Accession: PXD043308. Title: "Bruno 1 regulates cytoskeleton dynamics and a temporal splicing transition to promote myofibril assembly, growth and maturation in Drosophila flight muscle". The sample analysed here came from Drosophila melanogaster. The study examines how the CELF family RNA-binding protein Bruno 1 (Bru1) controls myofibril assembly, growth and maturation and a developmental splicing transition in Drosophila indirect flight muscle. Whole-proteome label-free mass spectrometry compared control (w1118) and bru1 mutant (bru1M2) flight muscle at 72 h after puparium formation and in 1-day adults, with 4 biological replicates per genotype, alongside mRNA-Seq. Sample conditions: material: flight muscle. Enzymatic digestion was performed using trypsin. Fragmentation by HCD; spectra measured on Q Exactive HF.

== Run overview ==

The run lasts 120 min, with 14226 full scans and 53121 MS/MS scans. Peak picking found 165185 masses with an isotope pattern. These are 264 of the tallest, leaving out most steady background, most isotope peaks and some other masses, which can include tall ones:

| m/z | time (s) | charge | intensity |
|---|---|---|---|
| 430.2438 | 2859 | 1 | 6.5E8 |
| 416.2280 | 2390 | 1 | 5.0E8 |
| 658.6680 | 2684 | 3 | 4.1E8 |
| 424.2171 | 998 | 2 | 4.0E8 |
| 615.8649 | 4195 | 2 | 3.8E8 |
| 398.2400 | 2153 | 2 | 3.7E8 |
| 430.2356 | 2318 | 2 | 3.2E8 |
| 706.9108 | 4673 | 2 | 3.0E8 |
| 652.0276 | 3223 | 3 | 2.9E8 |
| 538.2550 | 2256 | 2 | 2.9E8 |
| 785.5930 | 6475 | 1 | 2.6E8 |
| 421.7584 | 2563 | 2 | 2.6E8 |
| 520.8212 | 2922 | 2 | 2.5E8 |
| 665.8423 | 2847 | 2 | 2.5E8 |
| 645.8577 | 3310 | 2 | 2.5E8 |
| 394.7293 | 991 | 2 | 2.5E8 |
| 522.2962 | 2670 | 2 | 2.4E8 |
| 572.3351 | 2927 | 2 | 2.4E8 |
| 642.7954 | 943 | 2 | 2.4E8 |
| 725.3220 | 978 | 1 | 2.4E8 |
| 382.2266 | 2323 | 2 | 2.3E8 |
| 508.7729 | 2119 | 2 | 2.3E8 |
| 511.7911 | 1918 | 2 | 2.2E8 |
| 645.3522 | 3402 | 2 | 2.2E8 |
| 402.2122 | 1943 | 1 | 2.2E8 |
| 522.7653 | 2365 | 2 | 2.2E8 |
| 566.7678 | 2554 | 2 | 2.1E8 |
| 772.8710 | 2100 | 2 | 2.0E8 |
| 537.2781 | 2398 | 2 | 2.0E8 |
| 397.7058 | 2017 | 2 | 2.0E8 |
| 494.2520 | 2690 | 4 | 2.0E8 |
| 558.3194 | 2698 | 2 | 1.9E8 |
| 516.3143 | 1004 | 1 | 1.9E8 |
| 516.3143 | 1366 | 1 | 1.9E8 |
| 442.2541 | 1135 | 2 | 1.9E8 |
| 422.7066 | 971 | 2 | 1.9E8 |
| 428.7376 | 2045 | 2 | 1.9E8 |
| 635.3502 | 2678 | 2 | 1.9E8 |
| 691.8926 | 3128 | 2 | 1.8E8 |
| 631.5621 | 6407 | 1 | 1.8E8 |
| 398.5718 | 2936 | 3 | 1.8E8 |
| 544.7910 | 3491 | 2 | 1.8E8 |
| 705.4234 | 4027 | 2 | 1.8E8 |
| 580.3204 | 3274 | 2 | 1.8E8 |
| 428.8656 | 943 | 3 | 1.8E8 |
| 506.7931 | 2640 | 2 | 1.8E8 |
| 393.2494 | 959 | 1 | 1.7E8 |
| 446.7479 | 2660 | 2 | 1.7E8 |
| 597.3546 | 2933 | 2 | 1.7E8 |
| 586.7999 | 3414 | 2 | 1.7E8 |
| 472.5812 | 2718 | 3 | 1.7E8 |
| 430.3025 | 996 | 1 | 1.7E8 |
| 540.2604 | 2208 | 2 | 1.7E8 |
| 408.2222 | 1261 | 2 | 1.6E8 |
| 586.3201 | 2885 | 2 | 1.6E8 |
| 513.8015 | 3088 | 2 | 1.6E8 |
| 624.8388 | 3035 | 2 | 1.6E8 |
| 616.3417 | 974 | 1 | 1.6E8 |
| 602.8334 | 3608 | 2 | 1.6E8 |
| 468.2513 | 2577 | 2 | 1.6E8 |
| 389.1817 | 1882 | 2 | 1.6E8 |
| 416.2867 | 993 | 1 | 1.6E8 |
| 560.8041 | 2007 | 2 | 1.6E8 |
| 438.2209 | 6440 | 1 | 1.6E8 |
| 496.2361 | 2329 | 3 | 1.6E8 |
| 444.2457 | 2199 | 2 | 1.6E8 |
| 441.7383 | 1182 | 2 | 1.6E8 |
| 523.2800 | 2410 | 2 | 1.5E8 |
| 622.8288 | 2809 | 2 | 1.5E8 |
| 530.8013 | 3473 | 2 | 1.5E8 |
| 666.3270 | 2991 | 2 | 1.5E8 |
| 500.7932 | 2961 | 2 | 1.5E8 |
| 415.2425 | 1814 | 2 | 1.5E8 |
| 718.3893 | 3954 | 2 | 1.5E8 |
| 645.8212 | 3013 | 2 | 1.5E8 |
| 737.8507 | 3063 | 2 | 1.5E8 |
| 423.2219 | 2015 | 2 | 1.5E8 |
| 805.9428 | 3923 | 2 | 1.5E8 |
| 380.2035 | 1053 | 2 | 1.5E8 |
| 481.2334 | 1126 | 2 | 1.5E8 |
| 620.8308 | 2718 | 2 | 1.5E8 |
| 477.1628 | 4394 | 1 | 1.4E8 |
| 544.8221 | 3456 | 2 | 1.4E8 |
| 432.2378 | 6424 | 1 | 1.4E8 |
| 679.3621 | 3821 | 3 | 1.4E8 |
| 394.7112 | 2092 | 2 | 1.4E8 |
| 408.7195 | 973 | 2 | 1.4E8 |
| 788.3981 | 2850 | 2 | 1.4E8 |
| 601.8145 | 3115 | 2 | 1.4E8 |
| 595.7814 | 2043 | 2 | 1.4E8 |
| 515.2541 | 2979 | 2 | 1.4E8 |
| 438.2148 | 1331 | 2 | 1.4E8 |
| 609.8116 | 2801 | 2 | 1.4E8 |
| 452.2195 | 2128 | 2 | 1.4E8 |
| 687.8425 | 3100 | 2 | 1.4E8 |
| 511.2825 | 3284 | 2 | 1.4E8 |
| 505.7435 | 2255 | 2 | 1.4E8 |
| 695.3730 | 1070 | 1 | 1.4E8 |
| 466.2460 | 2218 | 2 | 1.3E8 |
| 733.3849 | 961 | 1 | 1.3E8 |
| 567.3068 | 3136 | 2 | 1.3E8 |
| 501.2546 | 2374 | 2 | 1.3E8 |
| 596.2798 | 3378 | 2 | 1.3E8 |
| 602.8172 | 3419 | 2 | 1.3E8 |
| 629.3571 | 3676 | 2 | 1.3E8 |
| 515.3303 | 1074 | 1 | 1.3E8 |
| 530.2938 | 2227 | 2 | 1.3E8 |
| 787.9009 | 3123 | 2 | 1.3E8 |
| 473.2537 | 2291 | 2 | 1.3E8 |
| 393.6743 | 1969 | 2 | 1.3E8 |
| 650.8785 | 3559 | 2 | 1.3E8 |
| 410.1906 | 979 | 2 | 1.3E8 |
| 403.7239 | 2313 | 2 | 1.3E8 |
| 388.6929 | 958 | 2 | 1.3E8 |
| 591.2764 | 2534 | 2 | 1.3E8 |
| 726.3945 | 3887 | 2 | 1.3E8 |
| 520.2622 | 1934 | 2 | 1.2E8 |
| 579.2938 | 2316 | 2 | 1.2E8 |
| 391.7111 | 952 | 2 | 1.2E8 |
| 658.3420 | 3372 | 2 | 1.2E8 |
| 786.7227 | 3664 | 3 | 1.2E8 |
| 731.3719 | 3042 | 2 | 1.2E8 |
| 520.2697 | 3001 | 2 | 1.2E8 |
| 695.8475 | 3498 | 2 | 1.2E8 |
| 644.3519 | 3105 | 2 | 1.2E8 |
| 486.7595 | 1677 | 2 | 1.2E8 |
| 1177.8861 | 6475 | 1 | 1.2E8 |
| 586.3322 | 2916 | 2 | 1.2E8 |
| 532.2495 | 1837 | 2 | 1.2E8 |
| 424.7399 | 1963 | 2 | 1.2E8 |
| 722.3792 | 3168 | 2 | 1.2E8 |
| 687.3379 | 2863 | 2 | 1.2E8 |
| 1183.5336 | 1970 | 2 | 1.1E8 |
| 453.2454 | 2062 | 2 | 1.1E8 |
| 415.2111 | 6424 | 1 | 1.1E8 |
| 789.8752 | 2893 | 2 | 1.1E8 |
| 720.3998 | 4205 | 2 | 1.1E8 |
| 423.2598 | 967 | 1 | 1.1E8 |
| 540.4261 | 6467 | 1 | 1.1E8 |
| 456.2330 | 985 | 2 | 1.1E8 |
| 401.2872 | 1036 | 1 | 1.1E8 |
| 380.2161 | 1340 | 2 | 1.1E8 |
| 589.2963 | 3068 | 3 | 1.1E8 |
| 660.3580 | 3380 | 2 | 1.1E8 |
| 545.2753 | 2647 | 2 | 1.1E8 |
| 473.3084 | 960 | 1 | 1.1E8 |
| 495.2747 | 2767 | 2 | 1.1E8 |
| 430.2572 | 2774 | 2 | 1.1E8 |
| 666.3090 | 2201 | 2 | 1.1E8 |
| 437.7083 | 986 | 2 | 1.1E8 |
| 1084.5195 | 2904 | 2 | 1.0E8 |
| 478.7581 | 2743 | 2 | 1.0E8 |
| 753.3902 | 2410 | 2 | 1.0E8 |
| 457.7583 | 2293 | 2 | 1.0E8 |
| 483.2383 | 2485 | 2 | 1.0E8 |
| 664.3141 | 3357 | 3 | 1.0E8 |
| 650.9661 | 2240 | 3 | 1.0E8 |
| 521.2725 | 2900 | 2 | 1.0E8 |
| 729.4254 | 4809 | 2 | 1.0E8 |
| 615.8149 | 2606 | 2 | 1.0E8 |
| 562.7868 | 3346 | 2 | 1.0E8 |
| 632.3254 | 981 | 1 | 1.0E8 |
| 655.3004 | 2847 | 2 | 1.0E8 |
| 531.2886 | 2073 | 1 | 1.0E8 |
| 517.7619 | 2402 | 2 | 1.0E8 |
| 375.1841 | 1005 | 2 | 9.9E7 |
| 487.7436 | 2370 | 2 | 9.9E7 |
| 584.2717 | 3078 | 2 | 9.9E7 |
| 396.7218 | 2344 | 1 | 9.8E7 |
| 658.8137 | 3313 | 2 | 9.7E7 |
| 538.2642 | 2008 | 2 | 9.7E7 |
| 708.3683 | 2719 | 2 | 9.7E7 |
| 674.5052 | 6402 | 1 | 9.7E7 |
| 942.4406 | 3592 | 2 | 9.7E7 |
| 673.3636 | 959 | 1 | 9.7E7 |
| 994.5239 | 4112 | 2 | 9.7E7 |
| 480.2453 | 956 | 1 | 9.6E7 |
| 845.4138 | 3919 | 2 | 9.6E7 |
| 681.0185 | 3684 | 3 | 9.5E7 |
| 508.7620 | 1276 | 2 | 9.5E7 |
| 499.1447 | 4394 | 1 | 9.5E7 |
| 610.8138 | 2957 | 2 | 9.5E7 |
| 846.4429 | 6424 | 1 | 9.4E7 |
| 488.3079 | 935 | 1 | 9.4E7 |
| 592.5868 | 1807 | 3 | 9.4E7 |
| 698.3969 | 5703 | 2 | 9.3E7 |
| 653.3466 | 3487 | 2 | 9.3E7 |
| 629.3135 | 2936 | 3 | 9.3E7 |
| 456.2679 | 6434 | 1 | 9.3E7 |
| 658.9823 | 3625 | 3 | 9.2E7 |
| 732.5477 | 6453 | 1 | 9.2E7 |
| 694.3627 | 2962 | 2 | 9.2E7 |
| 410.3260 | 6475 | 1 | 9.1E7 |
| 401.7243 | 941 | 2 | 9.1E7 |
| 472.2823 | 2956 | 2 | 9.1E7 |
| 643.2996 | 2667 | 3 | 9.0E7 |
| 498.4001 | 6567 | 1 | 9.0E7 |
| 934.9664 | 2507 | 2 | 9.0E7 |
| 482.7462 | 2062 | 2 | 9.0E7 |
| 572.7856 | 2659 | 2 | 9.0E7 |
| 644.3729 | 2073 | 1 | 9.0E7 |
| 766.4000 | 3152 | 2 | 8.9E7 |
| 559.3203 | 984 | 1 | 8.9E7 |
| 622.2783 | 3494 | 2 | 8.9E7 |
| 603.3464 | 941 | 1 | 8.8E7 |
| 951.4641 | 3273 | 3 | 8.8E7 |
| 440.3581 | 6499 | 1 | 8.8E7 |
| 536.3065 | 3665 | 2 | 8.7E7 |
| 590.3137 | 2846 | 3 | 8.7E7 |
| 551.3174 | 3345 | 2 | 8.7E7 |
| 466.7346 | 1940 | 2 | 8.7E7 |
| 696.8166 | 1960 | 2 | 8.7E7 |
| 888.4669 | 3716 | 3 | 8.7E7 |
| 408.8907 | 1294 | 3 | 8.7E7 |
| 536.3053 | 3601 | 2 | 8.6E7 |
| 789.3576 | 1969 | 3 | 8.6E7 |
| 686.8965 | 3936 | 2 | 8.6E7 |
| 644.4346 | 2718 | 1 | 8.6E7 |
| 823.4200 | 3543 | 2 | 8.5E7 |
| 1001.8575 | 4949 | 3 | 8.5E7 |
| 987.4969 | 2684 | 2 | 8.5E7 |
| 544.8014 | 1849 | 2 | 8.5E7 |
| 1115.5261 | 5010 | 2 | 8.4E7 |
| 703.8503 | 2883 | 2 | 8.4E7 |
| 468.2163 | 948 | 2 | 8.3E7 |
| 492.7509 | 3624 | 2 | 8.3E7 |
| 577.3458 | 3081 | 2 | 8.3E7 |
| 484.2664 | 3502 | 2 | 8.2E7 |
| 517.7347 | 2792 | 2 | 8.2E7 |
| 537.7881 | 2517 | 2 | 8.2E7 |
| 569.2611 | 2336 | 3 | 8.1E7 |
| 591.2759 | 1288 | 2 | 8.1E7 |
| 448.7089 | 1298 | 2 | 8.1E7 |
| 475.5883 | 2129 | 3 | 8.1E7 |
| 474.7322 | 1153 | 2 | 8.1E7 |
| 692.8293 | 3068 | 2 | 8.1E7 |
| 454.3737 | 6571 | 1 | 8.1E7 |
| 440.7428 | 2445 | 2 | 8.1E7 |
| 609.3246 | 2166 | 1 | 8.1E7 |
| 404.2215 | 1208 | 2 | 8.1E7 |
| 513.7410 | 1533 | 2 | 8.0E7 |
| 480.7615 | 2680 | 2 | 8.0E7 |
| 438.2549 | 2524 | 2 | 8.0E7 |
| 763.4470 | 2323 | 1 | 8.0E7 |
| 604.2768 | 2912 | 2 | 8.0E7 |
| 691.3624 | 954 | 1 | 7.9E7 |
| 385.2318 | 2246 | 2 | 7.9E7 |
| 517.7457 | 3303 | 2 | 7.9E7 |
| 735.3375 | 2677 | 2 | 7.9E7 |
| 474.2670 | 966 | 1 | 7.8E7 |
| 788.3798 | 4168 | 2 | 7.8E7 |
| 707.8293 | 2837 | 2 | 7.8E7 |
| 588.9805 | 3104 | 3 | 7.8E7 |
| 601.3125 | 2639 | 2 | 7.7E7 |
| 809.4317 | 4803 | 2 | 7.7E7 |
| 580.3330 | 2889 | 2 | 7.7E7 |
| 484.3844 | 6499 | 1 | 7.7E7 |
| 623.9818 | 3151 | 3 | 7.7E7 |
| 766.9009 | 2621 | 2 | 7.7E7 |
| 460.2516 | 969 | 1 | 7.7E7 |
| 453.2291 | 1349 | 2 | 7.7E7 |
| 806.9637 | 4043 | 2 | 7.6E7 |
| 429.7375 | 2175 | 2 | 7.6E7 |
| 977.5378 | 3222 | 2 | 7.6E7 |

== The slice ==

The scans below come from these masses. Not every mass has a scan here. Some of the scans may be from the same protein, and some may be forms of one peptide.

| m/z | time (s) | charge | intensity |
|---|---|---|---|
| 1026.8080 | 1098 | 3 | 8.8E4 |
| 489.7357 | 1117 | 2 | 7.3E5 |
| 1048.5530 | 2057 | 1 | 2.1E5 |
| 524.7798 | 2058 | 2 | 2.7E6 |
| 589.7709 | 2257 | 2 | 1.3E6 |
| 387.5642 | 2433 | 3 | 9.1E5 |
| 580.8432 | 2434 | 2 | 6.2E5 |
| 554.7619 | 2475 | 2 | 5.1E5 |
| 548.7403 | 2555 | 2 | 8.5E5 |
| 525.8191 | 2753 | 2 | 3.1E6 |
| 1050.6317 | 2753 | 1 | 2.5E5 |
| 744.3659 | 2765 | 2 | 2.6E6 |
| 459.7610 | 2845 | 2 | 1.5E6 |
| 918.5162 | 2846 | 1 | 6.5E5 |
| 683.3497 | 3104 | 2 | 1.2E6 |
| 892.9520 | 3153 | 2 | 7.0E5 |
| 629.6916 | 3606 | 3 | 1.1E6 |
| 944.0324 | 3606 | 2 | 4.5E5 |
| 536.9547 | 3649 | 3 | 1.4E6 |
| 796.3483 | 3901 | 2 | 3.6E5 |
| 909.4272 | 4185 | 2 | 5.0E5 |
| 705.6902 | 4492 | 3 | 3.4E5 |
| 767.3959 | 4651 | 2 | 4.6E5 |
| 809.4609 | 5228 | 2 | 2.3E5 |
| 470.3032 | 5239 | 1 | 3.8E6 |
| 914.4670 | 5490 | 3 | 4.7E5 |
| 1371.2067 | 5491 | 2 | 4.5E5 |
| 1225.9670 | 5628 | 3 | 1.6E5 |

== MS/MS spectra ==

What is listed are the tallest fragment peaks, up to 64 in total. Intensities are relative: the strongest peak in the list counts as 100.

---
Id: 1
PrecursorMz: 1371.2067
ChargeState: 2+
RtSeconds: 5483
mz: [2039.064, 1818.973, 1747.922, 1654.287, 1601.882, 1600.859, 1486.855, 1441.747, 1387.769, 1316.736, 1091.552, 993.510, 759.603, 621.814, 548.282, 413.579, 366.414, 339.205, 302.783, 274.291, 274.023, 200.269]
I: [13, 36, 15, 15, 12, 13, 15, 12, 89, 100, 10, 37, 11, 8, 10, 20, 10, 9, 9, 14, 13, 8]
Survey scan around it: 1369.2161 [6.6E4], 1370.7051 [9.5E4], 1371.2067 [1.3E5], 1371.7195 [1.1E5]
Hits:
- DDTLSGLGYAFNVAPLLGASASFIANR via the M+1 peak (highly likely, 90%)
Identified fragments: y10 (993.510) | y13 (1316.736) | y14 (1387.769) | y15 (1486.855) | y16 (1600.859) | b17 (1747.922) | y18 (1818.973) | y20 (2039.064)

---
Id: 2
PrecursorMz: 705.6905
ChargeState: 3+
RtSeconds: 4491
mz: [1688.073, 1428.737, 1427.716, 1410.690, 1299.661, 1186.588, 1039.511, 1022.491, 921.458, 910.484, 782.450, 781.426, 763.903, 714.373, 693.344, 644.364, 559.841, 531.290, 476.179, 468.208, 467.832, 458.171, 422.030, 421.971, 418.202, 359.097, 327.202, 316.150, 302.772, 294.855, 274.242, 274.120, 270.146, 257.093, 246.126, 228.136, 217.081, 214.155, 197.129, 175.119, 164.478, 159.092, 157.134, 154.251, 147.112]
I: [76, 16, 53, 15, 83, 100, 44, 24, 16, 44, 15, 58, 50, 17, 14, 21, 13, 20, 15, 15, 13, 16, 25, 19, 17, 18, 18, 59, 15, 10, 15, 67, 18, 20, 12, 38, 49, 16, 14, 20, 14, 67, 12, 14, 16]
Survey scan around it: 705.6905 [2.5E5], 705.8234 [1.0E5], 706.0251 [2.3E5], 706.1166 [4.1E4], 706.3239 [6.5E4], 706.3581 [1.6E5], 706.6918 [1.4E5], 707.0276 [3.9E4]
Hits:
- LC[Carbamidomethyl]SEVVQIFEEHLLNER (almost certain, 99%)
Identified fragments: y1 (175.119) | SE internal (217.081) | a2 (246.126) | b2 (274.120) | SEV internal (316.150) | VVQ internal (327.202) | y3 (418.202) | C[Carbamidomethyl]SEV internal (476.179) | y4 (531.290) | y5 (644.364) | y11 2+ (714.373) | y12 2+ (763.903) | y6 (781.426) | y7 (910.484) | y15 2+ (921.458) | y8-NH3 (1022.491) | y8 (1039.511) | y9 (1186.588) | y10 (1299.661) | y11-NH3 (1410.690) | y11 (1427.716)

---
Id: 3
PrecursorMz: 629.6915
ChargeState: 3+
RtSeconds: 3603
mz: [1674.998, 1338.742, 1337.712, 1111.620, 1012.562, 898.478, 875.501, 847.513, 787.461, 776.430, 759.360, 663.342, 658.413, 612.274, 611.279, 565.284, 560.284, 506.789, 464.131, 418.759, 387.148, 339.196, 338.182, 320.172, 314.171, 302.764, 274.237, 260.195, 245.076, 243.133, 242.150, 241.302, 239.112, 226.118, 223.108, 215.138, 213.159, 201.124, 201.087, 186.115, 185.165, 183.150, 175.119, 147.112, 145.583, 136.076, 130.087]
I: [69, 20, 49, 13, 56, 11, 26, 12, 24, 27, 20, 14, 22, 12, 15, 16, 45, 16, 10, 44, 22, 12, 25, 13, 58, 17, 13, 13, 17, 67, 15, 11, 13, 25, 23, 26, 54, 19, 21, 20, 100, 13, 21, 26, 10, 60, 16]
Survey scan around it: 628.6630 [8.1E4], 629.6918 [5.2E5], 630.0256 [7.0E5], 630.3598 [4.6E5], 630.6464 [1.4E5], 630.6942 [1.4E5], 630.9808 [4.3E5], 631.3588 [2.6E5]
Hits:
- VLVTHPEVPQEGIDLLK (almost certain, 99%)
Identified fragments: y1-NH3 (130.087) | y1 (147.112) | a2 (185.165) | b2 (213.159) | y2 (260.195) | VTH-H2O internal (320.172) | VTH internal (338.182) | y9 2+ (506.789) | y6 (658.413) | b7 (776.430) | y7 (787.461) | b8 (875.501) | y8-NH3 (898.478) | y9 (1012.562) | y10 (1111.620) | y12 (1337.712)

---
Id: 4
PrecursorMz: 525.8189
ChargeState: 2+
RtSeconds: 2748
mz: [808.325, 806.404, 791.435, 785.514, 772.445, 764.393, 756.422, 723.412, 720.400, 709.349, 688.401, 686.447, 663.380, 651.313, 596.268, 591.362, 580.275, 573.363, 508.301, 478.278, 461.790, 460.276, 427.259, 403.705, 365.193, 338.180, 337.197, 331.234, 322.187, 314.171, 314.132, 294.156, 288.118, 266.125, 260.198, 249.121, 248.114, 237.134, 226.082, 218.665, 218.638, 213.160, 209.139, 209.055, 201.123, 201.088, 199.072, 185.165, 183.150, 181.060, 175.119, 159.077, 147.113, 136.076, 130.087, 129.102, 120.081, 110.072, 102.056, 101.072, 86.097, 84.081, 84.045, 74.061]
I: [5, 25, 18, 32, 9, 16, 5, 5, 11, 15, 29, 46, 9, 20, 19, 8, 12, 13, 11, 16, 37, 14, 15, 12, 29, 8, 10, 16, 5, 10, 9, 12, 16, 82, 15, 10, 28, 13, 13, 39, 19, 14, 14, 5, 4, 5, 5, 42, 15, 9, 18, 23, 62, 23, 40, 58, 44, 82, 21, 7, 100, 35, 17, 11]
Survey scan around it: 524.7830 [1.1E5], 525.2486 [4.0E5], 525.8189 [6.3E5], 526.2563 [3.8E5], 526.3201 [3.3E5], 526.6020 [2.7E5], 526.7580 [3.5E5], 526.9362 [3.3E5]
Hits:
- GAHVLIEALK (almost certain, 99%)
Identified fragments: imm E-H2O (84.045) | imm K-NH3 (84.081) | imm L/I (86.097) | a2 (101.072) | imm E (102.056) | imm H (110.072) | y1-H2O (129.102) | y1-NH3 (130.087) | y1 (147.113) | VL-CO internal (185.165) | EA internal (201.088) | HV-CO internal (209.139) | VL internal (213.160) | HV internal (237.134) | b3-H2O (248.114) | y2 (260.198) | b3 (266.125) | IEA internal (314.171) | y3 (331.234) | a4 (337.197) | b4 (365.193) | y4 (460.276) | y8 2+ (461.790) | b5 (478.278) | y5 (573.363) | b6 (591.362) | y6 (686.447) | b7 (720.400) | y7 (785.514) | b8 (791.435)

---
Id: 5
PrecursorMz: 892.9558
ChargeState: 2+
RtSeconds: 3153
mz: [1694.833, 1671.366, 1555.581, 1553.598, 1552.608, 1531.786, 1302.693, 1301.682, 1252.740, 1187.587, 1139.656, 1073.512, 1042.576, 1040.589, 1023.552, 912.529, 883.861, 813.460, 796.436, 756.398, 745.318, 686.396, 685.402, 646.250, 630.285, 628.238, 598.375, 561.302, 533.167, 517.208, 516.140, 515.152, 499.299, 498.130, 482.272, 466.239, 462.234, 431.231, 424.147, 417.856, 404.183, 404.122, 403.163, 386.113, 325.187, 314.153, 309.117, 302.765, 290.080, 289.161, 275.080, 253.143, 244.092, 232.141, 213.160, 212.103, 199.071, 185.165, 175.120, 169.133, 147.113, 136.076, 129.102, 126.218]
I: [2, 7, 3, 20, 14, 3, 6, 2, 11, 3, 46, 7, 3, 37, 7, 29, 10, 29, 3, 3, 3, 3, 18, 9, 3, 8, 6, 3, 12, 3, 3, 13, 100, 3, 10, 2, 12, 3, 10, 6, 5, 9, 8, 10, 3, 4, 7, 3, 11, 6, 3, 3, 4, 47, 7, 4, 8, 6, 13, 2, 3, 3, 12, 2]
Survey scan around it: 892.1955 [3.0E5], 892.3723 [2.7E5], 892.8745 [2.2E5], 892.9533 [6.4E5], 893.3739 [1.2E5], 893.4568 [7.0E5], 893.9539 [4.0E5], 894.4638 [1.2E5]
Hits:
- ENC[Carbamidomethyl]EIVQVQSVPINR (almost certain, 99%)
Identified fragments: y1 (175.120) | IV-CO internal (185.165) | IV internal (213.160) | b2 (244.092) | NC[Carbamidomethyl] internal (275.080) | y2 (289.161) | C[Carbamidomethyl]E internal (290.080) | PIN internal (325.187) | b3-H2O (386.113) | C[Carbamidomethyl]EI internal (403.163) | b3 (404.122) | y4-NH3 (482.272) | y4 (499.299) | b4-H2O (515.152) | b4-NH3 (516.140) | NC[Carbamidomethyl]EI internal (517.208) | b4 (533.167) | y5 (598.375) | b5-H2O (628.238) | b5 (646.250) | y6 (685.402) | b6 (745.318) | y7-NH3 (796.436) | y7 (813.460) | y8 (912.529) | y9-NH3 (1023.552) | y9 (1040.589) | y10 (1139.656) | y11 (1252.740)

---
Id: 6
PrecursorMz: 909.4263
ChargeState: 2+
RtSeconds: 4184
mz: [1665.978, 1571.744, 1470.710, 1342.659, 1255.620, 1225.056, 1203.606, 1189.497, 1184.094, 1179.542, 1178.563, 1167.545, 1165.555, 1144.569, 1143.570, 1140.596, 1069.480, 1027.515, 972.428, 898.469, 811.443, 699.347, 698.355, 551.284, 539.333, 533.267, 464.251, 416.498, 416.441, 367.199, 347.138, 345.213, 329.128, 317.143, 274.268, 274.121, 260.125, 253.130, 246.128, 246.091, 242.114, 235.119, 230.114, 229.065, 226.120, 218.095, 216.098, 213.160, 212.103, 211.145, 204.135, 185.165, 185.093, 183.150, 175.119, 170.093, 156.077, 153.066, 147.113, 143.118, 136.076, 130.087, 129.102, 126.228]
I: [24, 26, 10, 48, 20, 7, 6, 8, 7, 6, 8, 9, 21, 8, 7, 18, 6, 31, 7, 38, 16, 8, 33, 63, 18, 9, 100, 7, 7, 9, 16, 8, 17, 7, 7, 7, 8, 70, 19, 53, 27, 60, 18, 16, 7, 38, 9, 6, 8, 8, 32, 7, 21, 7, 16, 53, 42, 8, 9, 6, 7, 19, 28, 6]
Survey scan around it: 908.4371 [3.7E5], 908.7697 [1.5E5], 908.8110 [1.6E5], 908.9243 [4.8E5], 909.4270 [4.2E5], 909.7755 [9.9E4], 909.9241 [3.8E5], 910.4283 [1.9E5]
Hits:
- NMTQSDLESLFSPYGK via the M+1 peak (almost certain, 99%)
Identified fragments: y1-H2O (129.102) | y1-NH3 (130.087) | imm Y (136.076) | y1 (147.113) | SP internal (185.093) | y2 (204.135) | TQ-H2O internal (212.103) | QS internal (216.098) | a2 (218.095) | b2-NH3 (229.065) | TQ internal (230.114) | b2 (246.091) | TQS internal (317.143) | b3-H2O (329.128) | b3 (347.138) | y3 (367.199) | y4 (464.251) | y5-H2O (533.267) | y5 (551.284) | y6 (698.355) | y7 (811.443) | y8 (898.469) | y9 (1027.515) | y10 (1140.596) | y11 (1255.620) | y12 (1342.659) | y13 (1470.710)

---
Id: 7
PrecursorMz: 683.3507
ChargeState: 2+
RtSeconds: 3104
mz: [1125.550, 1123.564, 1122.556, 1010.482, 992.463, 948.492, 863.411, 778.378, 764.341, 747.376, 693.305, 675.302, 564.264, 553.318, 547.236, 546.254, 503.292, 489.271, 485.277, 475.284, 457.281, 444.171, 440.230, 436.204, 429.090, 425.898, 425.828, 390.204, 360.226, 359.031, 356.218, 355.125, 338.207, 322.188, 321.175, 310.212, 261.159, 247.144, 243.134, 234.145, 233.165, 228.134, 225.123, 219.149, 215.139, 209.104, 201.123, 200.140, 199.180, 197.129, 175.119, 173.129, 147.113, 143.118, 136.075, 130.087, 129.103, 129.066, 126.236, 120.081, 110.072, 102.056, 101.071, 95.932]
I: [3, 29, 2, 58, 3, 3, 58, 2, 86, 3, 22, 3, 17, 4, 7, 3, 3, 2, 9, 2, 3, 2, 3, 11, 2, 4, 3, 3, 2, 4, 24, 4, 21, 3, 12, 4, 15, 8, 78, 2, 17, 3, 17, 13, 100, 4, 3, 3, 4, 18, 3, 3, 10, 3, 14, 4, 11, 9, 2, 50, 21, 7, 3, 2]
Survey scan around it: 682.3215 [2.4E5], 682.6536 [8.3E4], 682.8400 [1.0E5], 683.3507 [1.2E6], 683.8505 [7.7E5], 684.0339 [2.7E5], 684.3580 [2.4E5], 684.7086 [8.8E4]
Hits:
- EIIFVAEQDSSK (almost certain, 99%)
Identified fragments: imm Q (101.071) | a1 (102.056) | imm F (120.081) | y1-H2O (129.103) | y1-NH3 (130.087) | y1 (147.113) | a2 (215.139) | FV-CO internal (219.149) | b2-H2O (225.123) | IF-CO internal (233.165) | y2 (234.145) | b2 (243.134) | FV internal (247.144) | IF internal (261.159) | y3 (321.175) | b3-H2O (338.207) | b3 (356.218) | IFV internal (360.226) | y4 (436.204) | AEQD internal (444.171) | b4-H2O (485.277) | b4 (503.292) | y5-H2O (546.254) | y5-NH3 (547.236) | y5 (564.264) | y6 (693.305) | y7 (764.341) | y8 (863.411) | y9-H2O (992.463) | y9 (1010.482) | y10 (1123.564)

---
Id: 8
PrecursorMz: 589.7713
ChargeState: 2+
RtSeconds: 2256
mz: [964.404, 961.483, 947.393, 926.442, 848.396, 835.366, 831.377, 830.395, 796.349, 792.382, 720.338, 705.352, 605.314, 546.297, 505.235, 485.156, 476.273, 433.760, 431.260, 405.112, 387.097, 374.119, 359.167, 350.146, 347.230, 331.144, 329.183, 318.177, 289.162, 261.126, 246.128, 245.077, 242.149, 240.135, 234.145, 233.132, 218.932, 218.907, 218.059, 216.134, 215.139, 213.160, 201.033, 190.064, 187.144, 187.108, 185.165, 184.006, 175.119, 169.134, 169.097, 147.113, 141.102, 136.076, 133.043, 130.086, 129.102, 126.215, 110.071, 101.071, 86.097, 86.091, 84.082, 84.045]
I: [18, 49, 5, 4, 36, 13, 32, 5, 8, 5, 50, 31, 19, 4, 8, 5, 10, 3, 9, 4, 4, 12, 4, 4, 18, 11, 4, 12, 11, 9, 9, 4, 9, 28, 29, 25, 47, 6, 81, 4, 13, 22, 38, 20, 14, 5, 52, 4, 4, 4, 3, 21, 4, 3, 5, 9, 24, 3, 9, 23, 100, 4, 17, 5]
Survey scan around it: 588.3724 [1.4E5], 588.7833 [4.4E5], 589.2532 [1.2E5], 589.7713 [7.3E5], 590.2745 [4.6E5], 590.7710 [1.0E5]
Hits:
- GC[Carbamidomethyl]LQDEELSK (almost certain, 99%)
Identified fragments: imm E-H2O (84.045) | imm K-NH3 (84.082) | imm L/I (86.097) | imm Q (101.071) | y1-H2O (129.102) | y1-NH3 (130.086) | imm C(cam) (133.043) | y1 (147.113) | a2 (190.064) | y2-H2O (216.134) | b2 (218.059) | y2 (234.145) | LQ internal (242.149) | DE internal (245.077) | b3 (331.144) | y3 (347.230) | DEE internal (374.119) | y4 (476.273) | y5 (605.314) | y6 (720.338) | y7-H2O (830.395) | y7-NH3 (831.377) | y7 (848.396) | y8 (961.483)
Probable second peptide in the scan: VLEDC[Carbamidomethyl]EINGK (2+, m/z 588.78): b2 (213.160) | y3 (318.177) | y4 (431.260) | y7 (835.366) | y8 (964.404)

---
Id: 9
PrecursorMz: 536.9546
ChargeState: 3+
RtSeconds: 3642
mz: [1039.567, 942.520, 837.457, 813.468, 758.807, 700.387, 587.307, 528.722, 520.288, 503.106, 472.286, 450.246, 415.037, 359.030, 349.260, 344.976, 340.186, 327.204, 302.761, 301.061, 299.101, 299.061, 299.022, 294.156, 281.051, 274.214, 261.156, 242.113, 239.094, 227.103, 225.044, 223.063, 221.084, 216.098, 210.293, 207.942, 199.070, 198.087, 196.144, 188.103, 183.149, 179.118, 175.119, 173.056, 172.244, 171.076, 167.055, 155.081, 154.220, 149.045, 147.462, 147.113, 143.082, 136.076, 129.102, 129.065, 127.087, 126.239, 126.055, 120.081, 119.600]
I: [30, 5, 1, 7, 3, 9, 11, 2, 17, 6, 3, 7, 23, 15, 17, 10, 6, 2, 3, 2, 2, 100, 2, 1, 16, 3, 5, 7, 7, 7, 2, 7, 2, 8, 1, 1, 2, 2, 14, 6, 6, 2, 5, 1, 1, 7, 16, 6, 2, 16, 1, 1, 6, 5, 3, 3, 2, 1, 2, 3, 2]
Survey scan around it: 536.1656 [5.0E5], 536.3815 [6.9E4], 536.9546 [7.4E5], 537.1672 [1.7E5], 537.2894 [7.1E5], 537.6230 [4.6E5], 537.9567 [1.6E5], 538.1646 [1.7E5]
Hits:
- NTSGPLPEIIHQFR (almost certain, 99%)
Identified fragments: imm F (120.081) | y1 (175.119) | a2 (188.103) | b2-H2O (198.087) | b2-NH3 (199.070) | b2 (216.098) | SGP internal (242.113) | y4 2+ (294.156) | LPE internal (340.186) | y3 (450.246) | y8 2+ (520.288) | y4 (587.307) | y5 (700.387) | y6 (813.468) | y7 (942.520) | y8 (1039.567)

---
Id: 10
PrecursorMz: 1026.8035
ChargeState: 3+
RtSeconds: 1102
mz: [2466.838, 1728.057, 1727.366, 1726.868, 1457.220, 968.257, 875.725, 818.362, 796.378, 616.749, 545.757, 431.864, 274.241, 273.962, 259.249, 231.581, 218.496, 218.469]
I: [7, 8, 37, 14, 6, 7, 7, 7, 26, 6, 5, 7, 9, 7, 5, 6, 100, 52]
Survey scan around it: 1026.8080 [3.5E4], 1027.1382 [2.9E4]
Hits: no reliable match

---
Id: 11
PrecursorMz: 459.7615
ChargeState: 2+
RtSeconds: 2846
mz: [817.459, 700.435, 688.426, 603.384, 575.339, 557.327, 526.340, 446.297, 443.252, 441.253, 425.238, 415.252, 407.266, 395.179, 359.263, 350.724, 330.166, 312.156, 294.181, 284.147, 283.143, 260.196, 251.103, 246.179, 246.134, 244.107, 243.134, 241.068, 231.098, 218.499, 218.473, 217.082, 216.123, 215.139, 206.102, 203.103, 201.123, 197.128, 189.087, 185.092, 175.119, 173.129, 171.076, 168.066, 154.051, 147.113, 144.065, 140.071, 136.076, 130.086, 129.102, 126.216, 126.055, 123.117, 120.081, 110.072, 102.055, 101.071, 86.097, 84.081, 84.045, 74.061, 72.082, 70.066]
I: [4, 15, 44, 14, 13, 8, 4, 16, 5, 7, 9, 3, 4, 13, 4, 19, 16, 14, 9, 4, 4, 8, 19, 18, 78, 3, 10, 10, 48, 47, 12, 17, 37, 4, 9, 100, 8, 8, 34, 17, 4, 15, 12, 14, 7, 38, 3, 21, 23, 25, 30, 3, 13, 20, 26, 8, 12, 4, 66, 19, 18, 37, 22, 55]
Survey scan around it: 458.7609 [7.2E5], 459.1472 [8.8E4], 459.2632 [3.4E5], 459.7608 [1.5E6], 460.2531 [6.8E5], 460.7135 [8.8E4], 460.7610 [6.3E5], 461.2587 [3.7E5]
Hits:
- TELESLVK (almost certain, 99%)
Identified fragments: imm V (72.082) | a1 (74.061) | imm E-H2O (84.045) | imm K-NH3 (84.081) | imm L/I (86.097) | imm E (102.055) | y1-H2O (129.102) | y1-NH3 (130.086) | y1 (147.113) | a2 (203.103) | y4-NH3 2+ (215.139) | b2 (231.098) | y2 (246.179) | LES-H2O internal (312.156) | LES internal (330.166) | y3 (359.263) | LESL internal (443.252) | y4 (446.297) | y5-H2O (557.327) | y5 (575.339) | y6 (688.426) | y7 (817.459)

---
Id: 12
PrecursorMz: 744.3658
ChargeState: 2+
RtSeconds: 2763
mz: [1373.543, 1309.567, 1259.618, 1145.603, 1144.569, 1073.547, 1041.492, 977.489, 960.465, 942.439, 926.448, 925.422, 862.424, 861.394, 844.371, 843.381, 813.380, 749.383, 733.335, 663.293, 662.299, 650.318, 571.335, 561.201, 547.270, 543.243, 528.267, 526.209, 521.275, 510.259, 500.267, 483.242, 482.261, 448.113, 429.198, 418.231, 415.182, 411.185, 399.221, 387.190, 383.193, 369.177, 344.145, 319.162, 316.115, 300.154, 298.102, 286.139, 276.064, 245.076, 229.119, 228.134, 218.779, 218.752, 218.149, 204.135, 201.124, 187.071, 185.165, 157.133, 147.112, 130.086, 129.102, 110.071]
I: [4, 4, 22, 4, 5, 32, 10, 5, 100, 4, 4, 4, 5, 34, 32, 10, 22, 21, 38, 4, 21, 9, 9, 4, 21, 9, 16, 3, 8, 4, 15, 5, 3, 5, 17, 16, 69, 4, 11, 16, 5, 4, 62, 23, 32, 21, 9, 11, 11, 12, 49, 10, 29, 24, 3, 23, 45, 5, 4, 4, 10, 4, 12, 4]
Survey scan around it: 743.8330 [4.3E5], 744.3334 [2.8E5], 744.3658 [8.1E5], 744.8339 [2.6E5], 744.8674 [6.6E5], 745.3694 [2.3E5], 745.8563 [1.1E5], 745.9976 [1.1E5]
Hits:
- VEDAIVQADEVDGK (almost certain, 99%)
Identified fragments: y1-H2O (129.102) | y1-NH3 (130.086) | y1 (147.112) | DA internal (187.071) | a2 (201.124) | y2 (204.135) | VQ internal (228.134) | b2 (229.119) | ED internal (245.076) | EDA-H2O internal (298.102) | DAI internal (300.154) | EDA internal (316.115) | y3 (319.162) | b3 (344.145) | a4 (387.190) | DAIV internal (399.221) | b4 (415.182) | y4 (418.231) | EDAI internal (429.198) | b5-H2O (510.259) | b5 (528.267) | y5 (547.270) | y6 (662.299) | y7 (733.335) | y8-H2O (843.381) | y8-NH3 (844.371) | y8 (861.394) | y9 (960.465) | y10 (1073.547) | y12 (1259.618)
Probable second peptide in the scan: IGDC[Carbamidomethyl]DIYEGM[Oxidation]VAK (2+, m/z 743.83): y2 (218.149) | b3 (286.139) | y5 (521.275) | b5 (561.201) | y6 (650.318) | y7 (813.380) | y9 (1041.492)

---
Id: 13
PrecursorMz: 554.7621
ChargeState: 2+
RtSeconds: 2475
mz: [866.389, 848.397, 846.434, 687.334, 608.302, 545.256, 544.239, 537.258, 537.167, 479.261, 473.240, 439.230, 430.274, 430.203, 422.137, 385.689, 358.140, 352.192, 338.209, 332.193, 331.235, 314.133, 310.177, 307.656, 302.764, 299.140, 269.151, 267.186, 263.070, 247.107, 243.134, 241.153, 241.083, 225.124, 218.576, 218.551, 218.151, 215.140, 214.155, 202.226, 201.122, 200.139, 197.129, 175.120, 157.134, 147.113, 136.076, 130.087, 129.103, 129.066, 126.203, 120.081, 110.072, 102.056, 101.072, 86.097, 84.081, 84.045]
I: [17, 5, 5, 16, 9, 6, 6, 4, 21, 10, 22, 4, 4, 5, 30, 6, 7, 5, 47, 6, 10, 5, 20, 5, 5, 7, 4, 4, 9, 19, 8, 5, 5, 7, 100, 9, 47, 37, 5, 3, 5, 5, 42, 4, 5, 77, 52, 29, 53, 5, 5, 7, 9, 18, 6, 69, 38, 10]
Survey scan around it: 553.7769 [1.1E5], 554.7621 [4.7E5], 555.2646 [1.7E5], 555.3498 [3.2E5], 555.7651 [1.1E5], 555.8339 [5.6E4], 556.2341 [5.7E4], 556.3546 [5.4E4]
Hits:
- EIEEEFNAK (almost certain, 99%)
Identified fragments: imm E-H2O (84.045) | imm K-NH3 (84.081) | imm L/I (86.097) | a1 (102.056) | imm F (120.081) | y1-H2O (129.103) | y1-NH3 (130.087) | y1 (147.113) | y2-H2O (200.139) | y2-NH3 (201.122) | a2 (215.140) | y2 (218.151) | b2-H2O (225.124) | b2 (243.134) | y3 (332.193) | y4 (479.261) | y5 (608.302) | y7 (866.389)

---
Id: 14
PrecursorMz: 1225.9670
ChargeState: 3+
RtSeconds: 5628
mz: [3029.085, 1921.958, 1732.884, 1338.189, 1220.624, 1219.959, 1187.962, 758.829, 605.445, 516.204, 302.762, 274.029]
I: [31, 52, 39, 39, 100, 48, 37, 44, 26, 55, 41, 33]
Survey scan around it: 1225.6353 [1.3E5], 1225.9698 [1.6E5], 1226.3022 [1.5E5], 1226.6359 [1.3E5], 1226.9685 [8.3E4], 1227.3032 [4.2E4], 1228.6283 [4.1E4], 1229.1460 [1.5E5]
Hits: no reliable match

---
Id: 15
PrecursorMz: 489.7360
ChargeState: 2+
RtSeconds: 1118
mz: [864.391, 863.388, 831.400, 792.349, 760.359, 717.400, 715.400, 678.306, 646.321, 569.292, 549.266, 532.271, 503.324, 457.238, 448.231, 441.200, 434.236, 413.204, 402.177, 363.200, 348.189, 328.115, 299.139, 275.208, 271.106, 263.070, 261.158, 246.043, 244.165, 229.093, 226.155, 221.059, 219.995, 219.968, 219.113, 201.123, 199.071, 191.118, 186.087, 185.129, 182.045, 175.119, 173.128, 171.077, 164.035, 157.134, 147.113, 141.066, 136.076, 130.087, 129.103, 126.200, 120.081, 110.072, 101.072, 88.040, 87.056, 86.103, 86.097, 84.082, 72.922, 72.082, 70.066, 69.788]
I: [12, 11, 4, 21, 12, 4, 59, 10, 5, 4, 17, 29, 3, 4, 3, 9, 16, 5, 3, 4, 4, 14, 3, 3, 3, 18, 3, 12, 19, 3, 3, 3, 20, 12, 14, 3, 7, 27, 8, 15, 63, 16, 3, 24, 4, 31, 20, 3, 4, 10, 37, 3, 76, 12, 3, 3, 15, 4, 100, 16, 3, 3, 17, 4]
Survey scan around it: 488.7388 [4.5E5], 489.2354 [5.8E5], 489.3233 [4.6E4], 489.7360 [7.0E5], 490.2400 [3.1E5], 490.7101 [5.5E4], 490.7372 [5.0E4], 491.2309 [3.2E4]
Hits:
- FANNPSSNK (almost certain, 99%)
Identified fragments: imm P (70.066) | imm K-NH3 (84.082) | imm N (87.056) | imm F (120.081) | y1-H2O (129.103) | y1-NH3 (130.087) | y1 (147.113) | a2 (191.118) | b2 (219.113) | y2 (261.158) | y3 (348.189) | y5 (532.271) | y6 (646.321) | y7 (760.359) | y8 (831.400)

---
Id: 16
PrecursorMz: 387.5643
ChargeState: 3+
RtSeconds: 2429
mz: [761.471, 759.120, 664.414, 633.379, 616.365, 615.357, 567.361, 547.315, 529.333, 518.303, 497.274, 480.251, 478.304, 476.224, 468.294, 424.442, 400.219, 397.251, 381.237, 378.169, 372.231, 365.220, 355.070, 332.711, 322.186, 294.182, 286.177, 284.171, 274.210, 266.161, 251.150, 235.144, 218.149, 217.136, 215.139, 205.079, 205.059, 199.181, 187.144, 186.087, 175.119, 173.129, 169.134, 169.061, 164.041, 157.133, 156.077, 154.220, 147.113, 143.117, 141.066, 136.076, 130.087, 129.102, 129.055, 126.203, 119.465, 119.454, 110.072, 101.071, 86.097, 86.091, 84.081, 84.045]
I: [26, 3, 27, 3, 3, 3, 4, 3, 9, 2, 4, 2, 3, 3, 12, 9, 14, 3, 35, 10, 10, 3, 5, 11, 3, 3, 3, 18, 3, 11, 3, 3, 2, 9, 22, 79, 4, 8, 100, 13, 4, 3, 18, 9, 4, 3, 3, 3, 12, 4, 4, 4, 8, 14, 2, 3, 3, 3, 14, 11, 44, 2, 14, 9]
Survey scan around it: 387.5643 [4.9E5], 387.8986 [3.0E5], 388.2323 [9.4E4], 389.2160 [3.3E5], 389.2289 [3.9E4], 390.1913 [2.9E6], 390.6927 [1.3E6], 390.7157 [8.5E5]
Hits:
- TLANPPVAIHK (almost certain, 99%)
Identified fragments: imm K-NH3 (84.081) | imm L/I (86.097) | imm H (110.072) | y1-H2O (129.102) | y1-NH3 (130.087) | y1 (147.113) | AN internal (186.087) | a2 (187.144) | b2 (215.139) | IH internal (251.150) | y2-H2O (266.161) | y2 (284.171) | b3 (286.177) | PPV internal (294.182) | AIH internal (322.186) | y6 2+ (332.711) | PPVA internal (365.220) | y7 2+ (381.237) | b4 (400.219) | y4 (468.294) | PPVAI internal (478.304) | b5-NH3 (480.251) | b5 (497.274) | y5 (567.361) | y6 (664.414) | y7 (761.471)

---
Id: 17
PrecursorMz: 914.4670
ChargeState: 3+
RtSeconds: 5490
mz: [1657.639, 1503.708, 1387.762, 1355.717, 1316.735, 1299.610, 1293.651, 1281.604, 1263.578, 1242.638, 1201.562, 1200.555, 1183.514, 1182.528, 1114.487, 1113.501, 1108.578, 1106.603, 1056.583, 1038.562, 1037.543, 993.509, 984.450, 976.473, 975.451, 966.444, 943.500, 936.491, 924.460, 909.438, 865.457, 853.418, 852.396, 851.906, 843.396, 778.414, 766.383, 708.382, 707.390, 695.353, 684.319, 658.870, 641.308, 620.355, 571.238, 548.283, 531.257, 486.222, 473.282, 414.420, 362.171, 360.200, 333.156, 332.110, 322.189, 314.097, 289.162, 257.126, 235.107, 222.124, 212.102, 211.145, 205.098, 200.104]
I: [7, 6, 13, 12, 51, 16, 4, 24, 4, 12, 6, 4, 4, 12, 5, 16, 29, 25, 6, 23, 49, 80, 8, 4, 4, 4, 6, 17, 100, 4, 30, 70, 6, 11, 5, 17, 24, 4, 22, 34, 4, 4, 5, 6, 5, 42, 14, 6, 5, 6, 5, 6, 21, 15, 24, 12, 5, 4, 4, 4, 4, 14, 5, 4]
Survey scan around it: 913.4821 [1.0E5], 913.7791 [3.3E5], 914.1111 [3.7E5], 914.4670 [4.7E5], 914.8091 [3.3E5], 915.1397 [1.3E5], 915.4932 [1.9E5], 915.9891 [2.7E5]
Hits:
- DDTLSGLGYAFN[Deamidated]VAPLLGASASFIANR (more likely than not, 65%)
- DDTLSGLGYAFNVAPLLGASASFIANR via the M+1 peak (less likely, 25%)
A deamidated peptide is hard to tell from a heavier isotope of the unmodified one.
Identified fragments for the first candidate: y2 (289.162) | b3-H2O (314.097) | b3 (332.110) | y3 (360.200) | FN[Deamidated]V internal (362.171) | y4 (473.282) | b6-H2O (571.238) | y5 (620.355) | y13 2+ (658.870) | b7-H2O (684.319) | y6 (707.390) | y7 (778.414) | y8 (865.457) | y9 (936.491) | b10-H2O (975.451) | y10-NH3 (976.473) | y10 (993.509) | y11 (1106.603) | y13 (1316.735) | y14 (1387.762)

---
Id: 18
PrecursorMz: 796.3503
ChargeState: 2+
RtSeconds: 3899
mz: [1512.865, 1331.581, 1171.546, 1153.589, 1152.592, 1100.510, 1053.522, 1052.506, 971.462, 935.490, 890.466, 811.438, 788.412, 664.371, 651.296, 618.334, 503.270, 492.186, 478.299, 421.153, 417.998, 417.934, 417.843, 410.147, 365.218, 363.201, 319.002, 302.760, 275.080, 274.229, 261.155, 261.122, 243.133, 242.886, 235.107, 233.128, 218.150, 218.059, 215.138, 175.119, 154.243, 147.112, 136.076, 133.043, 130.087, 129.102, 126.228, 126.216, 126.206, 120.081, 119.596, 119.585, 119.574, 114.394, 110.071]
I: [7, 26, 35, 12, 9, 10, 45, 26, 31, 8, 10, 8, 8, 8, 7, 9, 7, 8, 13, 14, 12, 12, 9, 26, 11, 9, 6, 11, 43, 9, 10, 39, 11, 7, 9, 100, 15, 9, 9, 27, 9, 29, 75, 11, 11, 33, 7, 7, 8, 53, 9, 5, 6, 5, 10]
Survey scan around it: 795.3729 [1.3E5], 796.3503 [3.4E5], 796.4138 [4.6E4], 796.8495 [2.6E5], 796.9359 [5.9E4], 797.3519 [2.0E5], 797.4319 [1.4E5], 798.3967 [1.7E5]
Hits:
- PYC[Carbamidomethyl]AEC[Carbamidomethyl]FGELFAK (almost certain, 99%)
Identified fragments: imm F (120.081) | y1-H2O (129.102) | y1-NH3 (130.087) | imm C(cam) (133.043) | imm Y (136.076) | y1 (147.112) | EL-CO internal (215.138) | y2 (218.150) | a2 (233.128) | EL internal (243.133) | b2 (261.122) | y3 (365.218) | b3 (421.153) | y4 (478.299) | b4 (492.186) | y6 (664.371) | y7 (811.438) | y8 (971.462) | y9 (1100.510) | y10 (1171.546) | y11 (1331.581)

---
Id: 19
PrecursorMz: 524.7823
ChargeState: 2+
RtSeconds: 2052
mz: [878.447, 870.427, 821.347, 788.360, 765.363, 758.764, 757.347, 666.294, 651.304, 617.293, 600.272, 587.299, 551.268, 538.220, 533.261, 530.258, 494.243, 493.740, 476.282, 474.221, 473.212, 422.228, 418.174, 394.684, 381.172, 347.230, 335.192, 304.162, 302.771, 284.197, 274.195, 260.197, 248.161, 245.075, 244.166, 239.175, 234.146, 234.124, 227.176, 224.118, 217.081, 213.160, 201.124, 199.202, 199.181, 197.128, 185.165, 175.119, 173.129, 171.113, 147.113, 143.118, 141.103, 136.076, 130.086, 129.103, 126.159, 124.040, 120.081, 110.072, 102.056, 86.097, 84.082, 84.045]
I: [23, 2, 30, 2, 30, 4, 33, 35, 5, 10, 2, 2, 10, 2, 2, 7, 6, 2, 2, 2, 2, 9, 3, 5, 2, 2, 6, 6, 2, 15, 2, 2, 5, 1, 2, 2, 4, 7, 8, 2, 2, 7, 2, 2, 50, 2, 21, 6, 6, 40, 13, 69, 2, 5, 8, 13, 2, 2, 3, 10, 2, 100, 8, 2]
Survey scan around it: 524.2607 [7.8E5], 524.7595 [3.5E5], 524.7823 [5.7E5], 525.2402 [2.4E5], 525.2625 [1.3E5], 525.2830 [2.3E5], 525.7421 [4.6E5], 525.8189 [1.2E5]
Hits:
- AVLVDESTSK (almost certain, 99%)
Identified fragments: imm E-H2O (84.045) | imm K-NH3 (84.082) | imm L/I (86.097) | imm E (102.056) | y1-H2O (129.103) | y1-NH3 (130.086) | a2 (143.118) | y1 (147.113) | b2 (171.113) | VL-CO internal (185.165) | VL internal (213.160) | ES internal (217.081) | y2 (234.146) | DE internal (245.075) | b3 (284.197) | y3 (335.192) | y4 (422.228) | y5-H2O (533.261) | y5 (551.268) | y6 (666.294) | y7 (765.363) | y8 (878.447)

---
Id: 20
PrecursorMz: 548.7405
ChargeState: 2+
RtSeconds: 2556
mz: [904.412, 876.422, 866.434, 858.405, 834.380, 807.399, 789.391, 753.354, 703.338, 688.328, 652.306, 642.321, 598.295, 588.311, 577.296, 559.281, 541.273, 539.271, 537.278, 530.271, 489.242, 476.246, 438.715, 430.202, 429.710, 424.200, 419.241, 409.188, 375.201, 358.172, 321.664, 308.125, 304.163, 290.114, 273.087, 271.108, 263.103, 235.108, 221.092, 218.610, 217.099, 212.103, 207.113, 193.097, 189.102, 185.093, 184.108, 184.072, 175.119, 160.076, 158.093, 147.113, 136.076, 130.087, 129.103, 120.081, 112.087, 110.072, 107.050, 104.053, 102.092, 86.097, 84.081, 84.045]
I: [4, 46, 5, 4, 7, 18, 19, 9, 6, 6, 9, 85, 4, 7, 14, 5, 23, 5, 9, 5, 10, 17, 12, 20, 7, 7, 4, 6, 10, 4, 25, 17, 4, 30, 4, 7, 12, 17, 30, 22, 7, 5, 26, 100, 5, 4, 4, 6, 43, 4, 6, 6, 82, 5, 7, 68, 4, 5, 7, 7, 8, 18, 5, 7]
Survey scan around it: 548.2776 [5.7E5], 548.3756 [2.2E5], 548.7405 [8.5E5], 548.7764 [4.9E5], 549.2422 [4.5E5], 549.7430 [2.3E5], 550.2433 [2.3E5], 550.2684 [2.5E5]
Hits:
- FDMDVGNNGK (highly likely, 85%)
- anything else (less likely, 15%)
Identified fragments: imm K-NH3 (84.081) | imm M (104.053) | imm F (120.081) | y1-H2O (129.103) | y1-NH3 (130.087) | y1 (147.113) | a2 (235.108) | b2 (263.103) | y5 (489.242) | y6 (588.311) | y7 (703.338) | y8 (834.380)

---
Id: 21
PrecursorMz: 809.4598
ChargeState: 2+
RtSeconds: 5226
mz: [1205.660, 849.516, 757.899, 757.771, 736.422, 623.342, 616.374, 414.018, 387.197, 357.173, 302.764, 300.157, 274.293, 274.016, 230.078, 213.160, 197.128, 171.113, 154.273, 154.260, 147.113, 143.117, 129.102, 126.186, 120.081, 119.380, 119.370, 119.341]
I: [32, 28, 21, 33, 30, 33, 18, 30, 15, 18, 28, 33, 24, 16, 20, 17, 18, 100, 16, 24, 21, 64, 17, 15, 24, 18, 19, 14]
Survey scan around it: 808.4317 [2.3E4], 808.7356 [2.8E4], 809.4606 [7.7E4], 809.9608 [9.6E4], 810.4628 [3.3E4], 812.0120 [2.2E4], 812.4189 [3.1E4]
Hits:
- VAELNELIITFLDK (almost certain, 99%)
Identified fragments: imm F (120.081) | y1-H2O (129.102) | a2 (143.117) | y1 (147.113) | b2 (171.113) | b3 (300.157) | y5 (623.342) | y6 (736.422) | y7 (849.516) | y10 (1205.660)

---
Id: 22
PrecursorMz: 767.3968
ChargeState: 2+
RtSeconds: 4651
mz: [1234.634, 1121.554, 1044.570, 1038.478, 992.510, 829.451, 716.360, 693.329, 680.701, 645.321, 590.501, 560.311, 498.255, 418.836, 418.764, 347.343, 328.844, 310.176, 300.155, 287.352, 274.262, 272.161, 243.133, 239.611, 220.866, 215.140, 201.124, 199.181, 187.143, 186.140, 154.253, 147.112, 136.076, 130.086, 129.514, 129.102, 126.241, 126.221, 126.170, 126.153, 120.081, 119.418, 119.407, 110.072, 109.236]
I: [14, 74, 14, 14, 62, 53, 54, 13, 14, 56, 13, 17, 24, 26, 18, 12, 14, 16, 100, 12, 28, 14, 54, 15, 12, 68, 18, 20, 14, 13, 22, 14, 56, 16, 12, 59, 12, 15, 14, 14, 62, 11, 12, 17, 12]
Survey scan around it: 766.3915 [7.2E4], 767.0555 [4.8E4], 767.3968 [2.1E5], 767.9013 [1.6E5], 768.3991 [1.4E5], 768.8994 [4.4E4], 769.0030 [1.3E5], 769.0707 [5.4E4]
Hits:
- ADILEYLAFSTYK (almost certain, 99%)
Identified fragments: imm F (120.081) | y1-H2O (129.102) | y1-NH3 (130.086) | imm Y (136.076) | y1 (147.112) | LE-CO internal (215.140) | LE internal (243.133) | a3 (272.161) | b3 (300.155) | y2 (310.176) | y4 (498.255) | y5 (645.321) | y6 (716.360) | y7 (829.451) | y8 (992.510) | y9 (1121.554) | y10 (1234.634)

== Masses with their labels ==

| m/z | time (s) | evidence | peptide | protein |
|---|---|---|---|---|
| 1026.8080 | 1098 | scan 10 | unknown | - |
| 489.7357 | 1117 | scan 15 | FANNPSSNK | Rbp9 |
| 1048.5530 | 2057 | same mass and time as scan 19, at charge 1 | AVLVDESTSK | OstDelta |
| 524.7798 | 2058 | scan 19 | AVLVDESTSK | OstDelta |
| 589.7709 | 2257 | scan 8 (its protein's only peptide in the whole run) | GC[Carbamidomethyl]LQDEELSK | Uncharacterized protein, isoform A (Q9VW66) (rests on one peptide) |
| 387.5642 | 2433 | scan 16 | TLANPPVAIHK | mRpL41 |
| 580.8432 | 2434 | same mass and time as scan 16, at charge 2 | TLANPPVAIHK | mRpL41 |
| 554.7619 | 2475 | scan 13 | EIEEEFNAK | Glyoxylate reductase/hydroxypyruvate reductase (C6TP73) |
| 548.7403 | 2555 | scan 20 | FDMDVGNNGK | OstDelta |
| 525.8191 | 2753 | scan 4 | GAHVLIEALK | OstDelta |
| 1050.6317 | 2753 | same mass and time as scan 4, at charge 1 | GAHVLIEALK | OstDelta |
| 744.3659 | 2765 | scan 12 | VEDAIVQADEVDGK | OstDelta |
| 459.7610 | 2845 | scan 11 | TELESLVK | Uncharacterized protein, isoform B (A0A126GV06) |
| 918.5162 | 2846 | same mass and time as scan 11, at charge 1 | TELESLVK | Uncharacterized protein, isoform B (A0A126GV06) |
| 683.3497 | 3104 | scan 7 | EIIFVAEQDSSK | OstDelta |
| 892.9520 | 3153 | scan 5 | ENC[Carbamidomethyl]EIVQVQSVPINR | Glyoxylate reductase/hydroxypyruvate reductase (C6TP73) |
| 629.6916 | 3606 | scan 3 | VLVTHPEVPQEGIDLLK | Glyoxylate reductase/hydroxypyruvate reductase (C6TP73) |
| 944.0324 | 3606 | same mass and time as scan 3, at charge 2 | VLVTHPEVPQEGIDLLK | Glyoxylate reductase/hydroxypyruvate reductase (C6TP73) |
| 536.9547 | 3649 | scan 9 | NTSGPLPEIIHQFR | OstDelta |
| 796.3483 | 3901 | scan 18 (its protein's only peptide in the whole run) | PYC[Carbamidomethyl]AEC[Carbamidomethyl]FGELFAK | Lmpt (rests on one peptide) |
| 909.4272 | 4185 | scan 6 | NMTQSDLESLFSPYGK via the M+1 peak | Rbp9 |
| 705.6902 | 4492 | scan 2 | LC[Carbamidomethyl]SEVVQIFEEHLLNER | Tbcd |
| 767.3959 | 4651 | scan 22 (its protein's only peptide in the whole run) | ADILEYLAFSTYK | PH4alphaEFB (rests on one peptide) |
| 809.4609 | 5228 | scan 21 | VAELNELIITFLDK | Tbcd |
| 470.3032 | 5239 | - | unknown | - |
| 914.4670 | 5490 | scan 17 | DDTLSGLGYAFN[Deamidated]VAPLLGASASFIANR (uncertain) | OstDelta |
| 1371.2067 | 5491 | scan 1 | DDTLSGLGYAFNVAPLLGASASFIANR via the M+1 peak | OstDelta |
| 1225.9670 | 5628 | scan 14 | unknown | - |

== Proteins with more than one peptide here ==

- Scans 1, 4, 7, 9, 12, 17, 19 and 20: 7 peptides of Dolichyl-diphosphooligosaccharide--protein glycosyltransferase subunit 2 (OstDelta, Q7K110). These scans cover residues 160-200, 254-263, 420-429, 448-459, 463-472 and 517-530 of its 634 residues.
- Scans 2 and 21: 2 peptides of Tubulin-specific chaperone D (Tbcd, Q9VQ78). These scans cover residues 645-658 and 1010-1026 of its 1189 residues.
- Scans 3, 5 and 13: 3 peptides of Glyoxylate reductase/hydroxypyruvate reductase (CG9331-RA, C6TP73). These scans cover residues 54-85 and 234-242 of its 371 residues.
- Scans 6 and 15: 2 peptides of RNA-binding protein 9, isoform J (Rbp9, M9PBZ2). These scans cover residues 206-221 and 273-281 of its 684 residues.